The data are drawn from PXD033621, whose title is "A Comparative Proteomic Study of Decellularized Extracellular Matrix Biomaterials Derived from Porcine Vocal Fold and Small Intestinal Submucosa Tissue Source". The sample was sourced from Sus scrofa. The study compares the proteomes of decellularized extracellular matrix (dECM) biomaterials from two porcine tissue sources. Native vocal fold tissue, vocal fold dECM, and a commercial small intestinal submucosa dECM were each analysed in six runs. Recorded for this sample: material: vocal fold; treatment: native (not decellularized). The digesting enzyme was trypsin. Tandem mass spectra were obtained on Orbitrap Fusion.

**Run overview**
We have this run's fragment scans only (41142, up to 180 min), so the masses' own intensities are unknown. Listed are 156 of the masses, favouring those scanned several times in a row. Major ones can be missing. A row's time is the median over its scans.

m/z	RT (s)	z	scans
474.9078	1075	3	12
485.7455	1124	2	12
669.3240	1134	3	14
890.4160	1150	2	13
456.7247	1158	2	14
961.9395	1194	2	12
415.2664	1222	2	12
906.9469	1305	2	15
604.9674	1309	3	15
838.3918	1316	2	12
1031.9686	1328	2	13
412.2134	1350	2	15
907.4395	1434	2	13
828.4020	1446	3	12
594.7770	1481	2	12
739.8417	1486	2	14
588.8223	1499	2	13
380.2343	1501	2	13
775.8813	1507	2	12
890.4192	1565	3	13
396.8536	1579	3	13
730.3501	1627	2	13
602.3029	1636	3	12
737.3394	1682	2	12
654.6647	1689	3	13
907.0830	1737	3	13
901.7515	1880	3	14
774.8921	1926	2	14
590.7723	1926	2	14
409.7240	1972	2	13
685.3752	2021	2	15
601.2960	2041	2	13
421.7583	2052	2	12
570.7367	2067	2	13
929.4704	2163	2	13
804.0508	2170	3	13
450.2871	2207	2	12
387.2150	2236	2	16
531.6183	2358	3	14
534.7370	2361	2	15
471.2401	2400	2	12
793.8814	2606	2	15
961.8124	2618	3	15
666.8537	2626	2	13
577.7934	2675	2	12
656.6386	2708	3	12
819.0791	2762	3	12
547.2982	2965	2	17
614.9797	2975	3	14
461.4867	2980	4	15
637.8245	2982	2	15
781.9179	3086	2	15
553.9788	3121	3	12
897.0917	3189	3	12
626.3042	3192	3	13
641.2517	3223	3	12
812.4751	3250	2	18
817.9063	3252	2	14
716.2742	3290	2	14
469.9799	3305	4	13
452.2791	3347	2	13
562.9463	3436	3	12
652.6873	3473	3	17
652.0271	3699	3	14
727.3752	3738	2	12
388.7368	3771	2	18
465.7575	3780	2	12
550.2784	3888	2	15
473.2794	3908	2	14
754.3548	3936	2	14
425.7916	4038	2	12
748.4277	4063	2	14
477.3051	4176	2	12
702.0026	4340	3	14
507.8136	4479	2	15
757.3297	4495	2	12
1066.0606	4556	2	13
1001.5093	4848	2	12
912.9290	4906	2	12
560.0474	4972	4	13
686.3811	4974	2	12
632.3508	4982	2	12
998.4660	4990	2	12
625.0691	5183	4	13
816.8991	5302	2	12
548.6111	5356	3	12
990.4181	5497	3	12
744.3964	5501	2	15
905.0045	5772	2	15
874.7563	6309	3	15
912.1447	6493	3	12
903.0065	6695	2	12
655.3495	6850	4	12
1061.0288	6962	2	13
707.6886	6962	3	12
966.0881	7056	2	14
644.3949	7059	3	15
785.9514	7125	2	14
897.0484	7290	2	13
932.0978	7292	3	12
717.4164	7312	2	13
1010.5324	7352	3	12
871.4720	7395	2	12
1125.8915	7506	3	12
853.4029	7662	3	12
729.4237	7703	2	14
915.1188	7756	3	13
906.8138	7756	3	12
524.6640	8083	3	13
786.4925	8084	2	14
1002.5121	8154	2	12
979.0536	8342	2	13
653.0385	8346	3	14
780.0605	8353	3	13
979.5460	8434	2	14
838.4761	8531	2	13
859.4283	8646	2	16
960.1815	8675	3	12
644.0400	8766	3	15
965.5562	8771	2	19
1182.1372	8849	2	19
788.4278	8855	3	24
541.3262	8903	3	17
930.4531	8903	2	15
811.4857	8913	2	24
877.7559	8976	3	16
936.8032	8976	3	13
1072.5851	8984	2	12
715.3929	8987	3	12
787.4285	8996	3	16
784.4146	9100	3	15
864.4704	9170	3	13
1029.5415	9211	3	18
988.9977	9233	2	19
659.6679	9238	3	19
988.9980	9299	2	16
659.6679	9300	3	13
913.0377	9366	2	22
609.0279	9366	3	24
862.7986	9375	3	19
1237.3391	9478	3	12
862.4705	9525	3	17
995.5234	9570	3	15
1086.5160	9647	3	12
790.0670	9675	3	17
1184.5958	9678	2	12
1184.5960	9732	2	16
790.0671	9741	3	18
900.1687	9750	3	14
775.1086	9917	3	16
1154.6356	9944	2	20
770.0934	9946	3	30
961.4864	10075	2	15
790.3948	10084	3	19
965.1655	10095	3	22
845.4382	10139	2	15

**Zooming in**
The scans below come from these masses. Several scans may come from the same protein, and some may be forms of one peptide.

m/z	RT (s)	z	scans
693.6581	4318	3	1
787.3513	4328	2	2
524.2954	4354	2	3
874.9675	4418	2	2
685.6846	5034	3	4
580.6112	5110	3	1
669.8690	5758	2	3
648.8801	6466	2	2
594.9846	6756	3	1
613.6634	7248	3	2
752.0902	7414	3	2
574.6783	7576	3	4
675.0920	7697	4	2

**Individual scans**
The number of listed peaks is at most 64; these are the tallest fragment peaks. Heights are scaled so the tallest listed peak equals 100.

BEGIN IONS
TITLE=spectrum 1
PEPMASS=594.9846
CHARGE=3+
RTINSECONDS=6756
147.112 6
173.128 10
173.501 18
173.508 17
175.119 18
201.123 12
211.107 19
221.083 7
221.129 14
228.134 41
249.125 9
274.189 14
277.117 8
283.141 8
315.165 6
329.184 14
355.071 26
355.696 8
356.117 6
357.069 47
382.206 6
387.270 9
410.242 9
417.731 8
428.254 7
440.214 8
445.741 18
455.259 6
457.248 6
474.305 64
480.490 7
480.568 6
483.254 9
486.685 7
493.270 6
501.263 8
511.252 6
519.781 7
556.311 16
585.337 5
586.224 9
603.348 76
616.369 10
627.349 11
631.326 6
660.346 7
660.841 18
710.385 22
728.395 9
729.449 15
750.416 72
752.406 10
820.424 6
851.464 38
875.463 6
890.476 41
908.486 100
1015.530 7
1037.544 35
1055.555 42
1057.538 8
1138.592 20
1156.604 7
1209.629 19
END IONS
Likeliest peptide: VQSLQATFGTFESIVR [0.99]
From: Cytoskeleton-associated protein 4 (A0A480YZR2)
Matched peaks:
908.486,y8
603.348,y5
750.416,y6
474.305,y4
1055.555,y9
228.134,b2
890.476,y8-18
851.464,y7
1037.544,y9-18
710.385,b7-18
1138.592,y10-18
1209.629,y11-18
211.107,b2-17
445.741,y8-18^2+
175.119,y1
556.311,b5
274.189,y2
221.129,internal TF-28
329.184,internal QSL
201.123,internal SL
627.349,b6
173.128,internal SL-28
728.395,b7
249.125,internal TF
410.242,b4-18
387.270,y3
277.117,internal FE
1015.530,b10-18
1156.604,y10
428.254,b4
875.463,b8
315.165,b3
585.337,y5-18

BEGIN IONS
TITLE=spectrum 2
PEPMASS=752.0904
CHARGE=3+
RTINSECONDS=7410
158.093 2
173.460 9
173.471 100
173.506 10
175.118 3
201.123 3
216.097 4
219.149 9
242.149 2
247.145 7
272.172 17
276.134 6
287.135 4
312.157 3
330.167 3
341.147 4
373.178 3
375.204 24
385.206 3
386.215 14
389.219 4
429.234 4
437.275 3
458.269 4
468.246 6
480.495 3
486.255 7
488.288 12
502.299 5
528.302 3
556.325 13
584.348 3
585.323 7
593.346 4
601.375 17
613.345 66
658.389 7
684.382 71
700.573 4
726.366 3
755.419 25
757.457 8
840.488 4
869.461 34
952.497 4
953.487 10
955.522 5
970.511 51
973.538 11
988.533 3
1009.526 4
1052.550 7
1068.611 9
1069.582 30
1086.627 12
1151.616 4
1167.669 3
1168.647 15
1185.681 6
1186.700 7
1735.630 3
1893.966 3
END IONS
Likeliest peptide: VFQLLGVDTLVVTNAAGGLNPR [0.99]
From: Purine nucleoside phosphorylase (PNP, A0A8D2CDT2)
Matched peaks:
684.382,y7
613.345,y6
970.511,y10
869.461,y9
1069.582,y11
755.419,y8
375.204,b3
272.172,y2
601.375,b5
1168.647,y12
386.215,y3
556.325,y5
488.288,b4
1086.627,b10
973.538,b9
953.487,y10-17
219.149,a2
1068.611,b10-18
757.457,b7
658.389,b6
247.145,b2
1052.550,y11-17
1185.681,b11
276.134,internal FQ
955.522,b9-18
1151.616,y12-17
952.497,y10-18
287.135,internal TNA
216.097,internal TN
429.234,internal VDTL
389.219,internal FQL
201.123,internal VT
1167.669,b11-18
312.157,internal DTL-18
175.118,y1
584.348,b5-17
330.167,internal DTL
242.149,internal QL
158.093,y1-17

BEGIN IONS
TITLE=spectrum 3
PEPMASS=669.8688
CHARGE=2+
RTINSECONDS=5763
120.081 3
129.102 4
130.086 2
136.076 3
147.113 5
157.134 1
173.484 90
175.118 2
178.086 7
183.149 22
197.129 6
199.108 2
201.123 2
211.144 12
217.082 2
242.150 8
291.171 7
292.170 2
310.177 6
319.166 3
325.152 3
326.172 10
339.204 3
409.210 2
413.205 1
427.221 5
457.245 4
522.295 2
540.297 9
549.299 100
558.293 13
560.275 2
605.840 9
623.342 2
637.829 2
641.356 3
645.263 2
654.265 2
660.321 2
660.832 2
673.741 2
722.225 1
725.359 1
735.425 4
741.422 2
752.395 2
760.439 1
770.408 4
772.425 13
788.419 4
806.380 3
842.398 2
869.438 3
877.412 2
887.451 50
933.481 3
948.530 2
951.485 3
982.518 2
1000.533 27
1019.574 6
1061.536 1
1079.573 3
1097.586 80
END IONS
Likeliest peptide: GALPLDTITFYK [0.99]
From: Endoplasmic reticulum resident protein 29 (ERP29, F1RJM2)
Matched peaks:
549.299,y9^2+
1097.586,y9
887.451,y7
1000.533,y8
183.149,internal LP-28
772.425,y6
558.293,y4
211.144,internal LP
326.172,internal PLD
540.297,y9-18^2+
605.840,y10^2+
242.150,b3
310.177,y2
147.113,y1
427.221,internal PLDT
457.245,y3
129.102,y1-18
136.076,immonium Y
1079.573,y9-18
339.204,b4
120.081,immonium F
641.356,y11^2+
869.438,y7-18
130.086,y1-17
982.518,y8-18
217.082,internal DT

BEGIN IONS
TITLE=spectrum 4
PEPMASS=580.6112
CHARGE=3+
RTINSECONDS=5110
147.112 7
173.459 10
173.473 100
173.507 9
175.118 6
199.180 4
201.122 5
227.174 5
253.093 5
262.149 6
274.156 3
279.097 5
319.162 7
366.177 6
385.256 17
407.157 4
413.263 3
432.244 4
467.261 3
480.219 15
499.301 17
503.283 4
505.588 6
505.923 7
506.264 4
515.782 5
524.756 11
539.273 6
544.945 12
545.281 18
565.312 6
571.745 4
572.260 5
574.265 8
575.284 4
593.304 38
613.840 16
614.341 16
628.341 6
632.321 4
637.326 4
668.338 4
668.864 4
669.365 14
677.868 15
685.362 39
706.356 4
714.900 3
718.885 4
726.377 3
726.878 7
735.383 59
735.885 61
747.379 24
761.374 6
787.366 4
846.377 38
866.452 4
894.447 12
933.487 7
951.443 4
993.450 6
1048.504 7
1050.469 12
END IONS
Likeliest peptide: DHINLPGFC[Carboxymethyl]GENPLR [0.99]
From: Purine nucleoside phosphorylase (PNP, A0A8D2CDT2)
Matched peaks:
685.362,y6
593.304,b5
846.377,y7
747.379,b7
385.256,y3
499.301,y4
480.219,b4
894.447,b8
1050.469,y9
574.265,y10^2+
993.450,y8
366.177,b3
175.118,y1
628.341,y5
565.312,a5
253.093,b2
866.452,a8
668.338,y6-17

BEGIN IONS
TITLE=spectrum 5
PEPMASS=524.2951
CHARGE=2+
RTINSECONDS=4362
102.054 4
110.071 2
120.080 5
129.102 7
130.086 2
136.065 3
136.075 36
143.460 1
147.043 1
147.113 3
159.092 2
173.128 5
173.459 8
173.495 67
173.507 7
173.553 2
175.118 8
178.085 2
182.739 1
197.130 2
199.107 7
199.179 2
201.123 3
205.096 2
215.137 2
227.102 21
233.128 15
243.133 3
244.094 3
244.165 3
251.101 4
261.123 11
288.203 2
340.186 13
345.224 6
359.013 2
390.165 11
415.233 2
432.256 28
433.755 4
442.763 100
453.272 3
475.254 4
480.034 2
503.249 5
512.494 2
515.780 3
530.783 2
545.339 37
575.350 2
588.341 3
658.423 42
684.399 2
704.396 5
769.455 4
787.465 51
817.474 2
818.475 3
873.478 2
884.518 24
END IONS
Likeliest peptide: YPELLSGIR [0.99]
From: Adenosylhomocysteinase (AHCY, Q710C4)
Matched peaks:
442.763,y8^2+
787.465,y7
658.423,y6
545.339,y5
136.075,immonium Y
432.256,y4
884.518,y8
227.102,internal PE
233.128,a2
340.186,internal PEL
390.165,b3
261.123,b2
175.118,y1
199.107,internal PE-28
345.224,y3
503.249,b4
173.128,internal LS-28
433.755,y8-18^2+
102.054,immonium E
769.455,y7-18
475.254,a4
453.272,internal PELL
515.780,p-17^2+
243.133,internal EL
201.123,internal LS
215.137,internal EL-28
873.478,b8
415.233,y4-17
288.203,y2

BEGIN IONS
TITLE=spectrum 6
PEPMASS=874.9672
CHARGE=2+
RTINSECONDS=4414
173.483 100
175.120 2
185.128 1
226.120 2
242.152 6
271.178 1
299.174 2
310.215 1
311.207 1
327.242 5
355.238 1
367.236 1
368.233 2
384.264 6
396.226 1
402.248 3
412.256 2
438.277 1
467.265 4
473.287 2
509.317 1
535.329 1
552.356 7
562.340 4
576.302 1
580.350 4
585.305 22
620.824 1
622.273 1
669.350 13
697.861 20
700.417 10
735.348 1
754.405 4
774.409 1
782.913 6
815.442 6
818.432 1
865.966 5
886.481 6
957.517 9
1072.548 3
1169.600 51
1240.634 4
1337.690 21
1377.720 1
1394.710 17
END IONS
Likeliest peptide: LAGLGPAPDAADGGLAGAVR [0.99]
From: Cytoskeleton-associated protein 4 (A0A480YZR2)
Matched peaks:
1169.600,y13
585.305,y13^2+
1337.690,y15
697.861,y16^2+
1394.710,y16
669.350,y15^2+
700.417,y8
957.517,y11
552.356,a7
242.152,b3
815.442,y9
886.481,y10
782.913,y18^2+
384.264,a5
865.966,p-18^2+
327.242,a4
1240.634,y14
580.350,b7
754.405,y17^2+
562.340,b7-18
1072.548,y12
402.248,y4
299.174,internal AGLG
412.256,b5
473.287,y5
226.120,internal GPA
175.120,y1
185.128,b2
355.238,b4
620.824,y14^2+
576.302,y13-18^2+
818.432,y19^2+
509.317,b6

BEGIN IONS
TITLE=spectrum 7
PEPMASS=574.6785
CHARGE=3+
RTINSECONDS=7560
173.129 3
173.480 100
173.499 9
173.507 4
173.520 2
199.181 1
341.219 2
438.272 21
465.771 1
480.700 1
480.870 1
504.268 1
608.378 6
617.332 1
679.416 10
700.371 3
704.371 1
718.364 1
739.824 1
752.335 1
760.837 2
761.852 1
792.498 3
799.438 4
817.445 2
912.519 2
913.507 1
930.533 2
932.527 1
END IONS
Likeliest peptide: LEQFVSILIAGIPPPK [0.99]
From: Purine nucleoside phosphorylase (PNP, A0A8D2CDT2)
Matched peaks:
438.272,y4
679.416,y7
608.378,y6
799.438,b7-18
792.498,y8
341.219,y3
817.445,b7
930.533,b8
912.519,b8-18
617.332,b5
913.507,b8-17

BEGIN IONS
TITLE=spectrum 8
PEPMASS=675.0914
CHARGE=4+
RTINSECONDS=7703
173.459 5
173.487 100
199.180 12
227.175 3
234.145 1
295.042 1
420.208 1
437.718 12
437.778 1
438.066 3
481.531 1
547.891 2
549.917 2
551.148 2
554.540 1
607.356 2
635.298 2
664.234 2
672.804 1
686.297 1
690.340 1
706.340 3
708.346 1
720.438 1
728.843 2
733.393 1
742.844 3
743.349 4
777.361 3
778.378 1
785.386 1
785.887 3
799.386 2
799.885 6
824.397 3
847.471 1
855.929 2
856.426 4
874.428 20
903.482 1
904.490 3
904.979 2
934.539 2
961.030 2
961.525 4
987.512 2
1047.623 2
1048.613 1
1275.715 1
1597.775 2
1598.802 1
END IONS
Likeliest peptide: LIC[Carboxymethyl]C[Carboxymethyl]DILDVLDKHLIPAANTGESK [0.99]
From: 14-3-3 protein epsilon (CRK, A0A8D0U348)
Matched peaks:
874.428,y9
437.718,y9^2+
199.180,a2
856.426,y9-18
961.525,y18^2+ iso1
904.490,y17^2+
706.340,y7
438.066,internal C[Carboxymethyl]C[Carboxymethyl]D
824.397,y22^3+
227.175,b2
799.386,b13^2+
855.929,b14^2+
664.234,b5
551.148,internal IC[Carboxymethyl]C[Carboxymethyl]D
961.030,y18^2+
987.512,y10
635.298,y6
1597.775,b13
234.145,y2
420.208,y4

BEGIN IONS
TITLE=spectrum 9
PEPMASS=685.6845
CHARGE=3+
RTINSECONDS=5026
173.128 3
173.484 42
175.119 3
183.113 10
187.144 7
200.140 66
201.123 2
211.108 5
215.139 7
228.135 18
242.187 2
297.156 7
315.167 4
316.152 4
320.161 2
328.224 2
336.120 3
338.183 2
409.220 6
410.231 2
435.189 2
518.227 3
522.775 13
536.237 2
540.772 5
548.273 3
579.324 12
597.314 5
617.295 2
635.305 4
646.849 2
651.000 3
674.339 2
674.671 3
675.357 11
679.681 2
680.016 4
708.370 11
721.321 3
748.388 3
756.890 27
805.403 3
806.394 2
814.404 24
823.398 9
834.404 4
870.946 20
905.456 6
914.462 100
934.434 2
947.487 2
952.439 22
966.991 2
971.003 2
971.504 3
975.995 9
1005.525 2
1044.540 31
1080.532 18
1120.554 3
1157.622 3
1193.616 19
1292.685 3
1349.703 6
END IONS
Likeliest peptide: NLSLDYGVLKEDEGIAYR [0.99]
From: Peroxiredoxin-2 (PRDX2, P52552)
Matched peaks:
914.462,y16^2+
200.140,a2
756.890,y13^2+
814.404,y14^2+
952.439,y8
870.946,y15^2+
1193.616,y10
1080.532,y9
228.135,b2
579.324,y5
675.357,y12^2+
708.370,y6
183.113,internal LS-18
823.398,y7
297.156,b3-18
409.220,y3
1349.703,y12
905.456,y16-18^2+
597.314,y10^2+
540.772,y9^2+
211.108,b2-17
315.167,b3
316.152,internal SLD
680.016,p-17^3+
173.128,internal LS-28
971.504,y17^2+ iso1
1292.685,y11
175.119,y1
805.403,y14-18^2+
336.120,internal DYG
971.003,y17^2+
201.123,internal LS
338.183,y2
435.189,internal DYGV
242.187,internal LK
679.681,p-18^3+
934.434,y8-18
674.339,b12^2+
646.849,y11^2+
320.161,internal YGV
Likely co-fragmented peptide: TIIPLISQC[Carboxymethyl]TPK (2+), giving b2 215.139, b3 328.224, y6 721.321, y7 834.404, y8 947.487, y9 1044.540, y10 1157.622

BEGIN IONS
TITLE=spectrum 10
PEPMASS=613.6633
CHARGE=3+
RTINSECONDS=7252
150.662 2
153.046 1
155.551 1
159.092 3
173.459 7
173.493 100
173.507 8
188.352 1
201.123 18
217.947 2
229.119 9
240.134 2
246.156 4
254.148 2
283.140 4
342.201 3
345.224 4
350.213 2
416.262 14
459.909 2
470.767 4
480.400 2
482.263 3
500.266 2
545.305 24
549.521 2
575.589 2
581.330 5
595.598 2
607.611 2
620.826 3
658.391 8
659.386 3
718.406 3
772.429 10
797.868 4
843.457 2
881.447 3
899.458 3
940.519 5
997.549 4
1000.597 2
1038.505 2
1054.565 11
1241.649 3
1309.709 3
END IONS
Likeliest peptide: DLLGTVWGGPANLEAVAR [0.99]
From: Ethylmalonyl-CoA decarboxylase (ECHDC1, A0A4X1UC77)
Matched peaks:
545.305,y5
201.123,a2
416.262,y4
1054.565,y11
772.429,y7
229.119,b2
658.391,y6
940.519,y9
581.330,b6-18
345.224,y3
997.549,y10
246.156,y2
470.767,y9^2+
283.140,internal PAN
620.826,y12^2+
482.263,b5-18
159.092,immonium W
899.458,b9
342.201,b3
881.447,b9-18
843.457,y8
500.266,b5

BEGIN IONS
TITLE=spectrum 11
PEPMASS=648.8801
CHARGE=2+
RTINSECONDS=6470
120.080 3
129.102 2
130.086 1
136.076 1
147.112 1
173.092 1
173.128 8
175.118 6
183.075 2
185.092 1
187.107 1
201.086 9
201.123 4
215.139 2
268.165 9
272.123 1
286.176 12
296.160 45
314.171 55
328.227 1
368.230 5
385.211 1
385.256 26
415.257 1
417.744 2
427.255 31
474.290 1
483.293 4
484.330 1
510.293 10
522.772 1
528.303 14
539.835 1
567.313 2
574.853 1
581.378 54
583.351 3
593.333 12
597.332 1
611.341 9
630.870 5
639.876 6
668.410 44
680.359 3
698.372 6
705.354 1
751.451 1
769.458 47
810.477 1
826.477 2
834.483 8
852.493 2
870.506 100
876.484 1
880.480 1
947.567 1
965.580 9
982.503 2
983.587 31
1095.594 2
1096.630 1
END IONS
Likeliest peptide: [Acetyl]-ASLLTTSPVPIR [0.99]
From: Ethylmalonyl-CoA decarboxylase (ECHDC1, A0A4X1UC77)
Matched peaks:
870.506,y8
314.171,b3
581.378,y5
769.458,y7
296.160,b3-18
668.410,y6
427.255,b4
983.587,y9
385.256,y3
528.303,b5
286.176,a3
510.293,b5-18
611.341,b6-18
965.580,y9-18
201.086,b2
173.128,internal SL-28
698.372,b7-18
639.876,p-18^2+
175.118,y1
368.230,y3-17
201.123,internal SL
483.293,y9-18^2+
583.351,y11-18^2+
215.139,internal LT
183.075,b2-18
852.493,y8-18
539.835,y10-18^2+
415.257,internal SLLT
385.211,internal TSPV
751.451,y7-18
173.092,a2
185.092,internal SP

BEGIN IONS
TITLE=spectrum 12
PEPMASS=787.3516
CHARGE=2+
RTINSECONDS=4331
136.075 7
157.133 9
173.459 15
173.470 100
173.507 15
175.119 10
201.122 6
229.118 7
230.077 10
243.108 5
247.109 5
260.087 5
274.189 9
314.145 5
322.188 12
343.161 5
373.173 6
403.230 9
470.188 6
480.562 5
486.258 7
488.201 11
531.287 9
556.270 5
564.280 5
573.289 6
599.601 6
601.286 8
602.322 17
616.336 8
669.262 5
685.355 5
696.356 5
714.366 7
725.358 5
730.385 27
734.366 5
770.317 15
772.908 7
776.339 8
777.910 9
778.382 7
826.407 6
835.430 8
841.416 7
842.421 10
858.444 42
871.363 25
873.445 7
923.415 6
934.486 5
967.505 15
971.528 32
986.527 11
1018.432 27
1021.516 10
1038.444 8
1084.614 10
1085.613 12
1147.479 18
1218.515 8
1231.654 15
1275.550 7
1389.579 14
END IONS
Likeliest peptide: ALGGGAEFTTAC[Carboxymethyl]DFR [0.99]
From: Ethylmalonyl-CoA decarboxylase (ECHDC1, A0A4X1UC77)
Matched peaks:
1018.432,y8
871.363,y7
1147.479,y9
770.317,y6
1389.579,y13
322.188,y2
175.119,y1
157.133,a2
1218.515,y10
243.108,internal GGGA
669.262,y5
556.270,b7
Likely co-fragmented peptide: LDSGDLLQQAQEVR (2+), giving b2 229.118, y2 274.189, b4 373.173, y3 403.230, b5 488.201, y4 531.287, b6 601.286, b7 714.366, y6 730.385, y7 858.444, y8 971.528, y9 1084.614

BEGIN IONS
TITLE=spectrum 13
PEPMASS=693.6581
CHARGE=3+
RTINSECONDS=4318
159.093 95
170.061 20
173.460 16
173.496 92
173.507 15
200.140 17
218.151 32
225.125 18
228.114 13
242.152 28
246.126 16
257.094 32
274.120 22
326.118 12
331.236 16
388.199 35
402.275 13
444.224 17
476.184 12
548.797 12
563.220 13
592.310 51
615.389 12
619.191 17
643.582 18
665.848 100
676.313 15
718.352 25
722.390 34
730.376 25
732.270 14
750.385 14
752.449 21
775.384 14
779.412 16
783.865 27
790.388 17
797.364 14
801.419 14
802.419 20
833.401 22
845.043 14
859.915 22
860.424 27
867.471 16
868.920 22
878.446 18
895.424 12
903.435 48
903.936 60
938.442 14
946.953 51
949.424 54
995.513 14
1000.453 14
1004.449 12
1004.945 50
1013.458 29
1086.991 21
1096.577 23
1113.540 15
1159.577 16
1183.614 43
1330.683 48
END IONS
Likeliest peptide: WSSC[Carboxymethyl]NIFSTQDHAAAAIAK [0.99]
From: Adenosylhomocysteinase (AHCY, Q710C4)
Matched peaks:
665.848,y13^2+
159.093,immonium W
903.936,y17^2+ iso1
946.953,y18^2+
592.310,y12^2+
1330.683,y13
903.435,y17^2+
1183.614,y12
722.390,y14^2+
218.151,y2
860.424,y16^2+ iso1
1096.577,y11
859.915,y16^2+
274.120,b2
752.449,y8
200.140,y2-18
619.191,b5-17
867.471,y9
779.412,y15^2+
246.126,a2
331.236,y3
938.442,y18-17^2+
732.270,b6-17
402.275,y4
476.184,internal SC[Carboxymethyl]NI
548.797,y11^2+
615.389,y7

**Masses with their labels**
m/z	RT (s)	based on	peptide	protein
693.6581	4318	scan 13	WSSC[Carboxymethyl]NIFSTQDHAAAAIAK	AHCY
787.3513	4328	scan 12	ALGGGAEFTTAC[Carboxymethyl]DFR	ECHDC1
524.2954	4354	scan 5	YPELLSGIR	AHCY
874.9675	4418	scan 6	LAGLGPAPDAADGGLAGAVR	Cytoskeleton-associated protein 4 (A0A480YZR2)
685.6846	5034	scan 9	NLSLDYGVLKEDEGIAYR	PRDX2
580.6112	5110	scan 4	DHINLPGFC[Carboxymethyl]GENPLR	PNP
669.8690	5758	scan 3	GALPLDTITFYK	ERP29
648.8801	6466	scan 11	[Acetyl]-ASLLTTSPVPIR	ECHDC1
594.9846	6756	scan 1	VQSLQATFGTFESIVR	Cytoskeleton-associated protein 4 (A0A480YZR2)
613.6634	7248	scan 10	DLLGTVWGGPANLEAVAR	ECHDC1
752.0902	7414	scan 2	VFQLLGVDTLVVTNAAGGLNPR	PNP
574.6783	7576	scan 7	LEQFVSILIAGIPPPK	PNP
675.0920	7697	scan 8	LIC[Carboxymethyl]C[Carboxymethyl]DILDVLDKHLIPAANTGESK	CRK

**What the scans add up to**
- Scans 1 and 6: 2 peptides of Cytoskeleton-associated protein 4 (A0A480YZR2). These scans cover residues 153-168 and 446-465 of its 592 residues.
- Scans 2, 4 and 7: 3 peptides of Purine nucleoside phosphorylase (PNP, A0A8D2CDT2). These scans cover residues 117-138, 149-163 and 286-301 of its 303 residues.
- Scans 5 and 13: 2 peptides of Adenosylhomocysteinase (AHCY, Q710C4). These scans cover residues 76-94 and 143-151 of its 432 residues.
- Scans 10, 11 and 12: 3 peptides of Ethylmalonyl-CoA decarboxylase (ECHDC1, A0A4X1UC77). These scans cover residues 8-19, 157-171 and 283-300 of its 306 residues.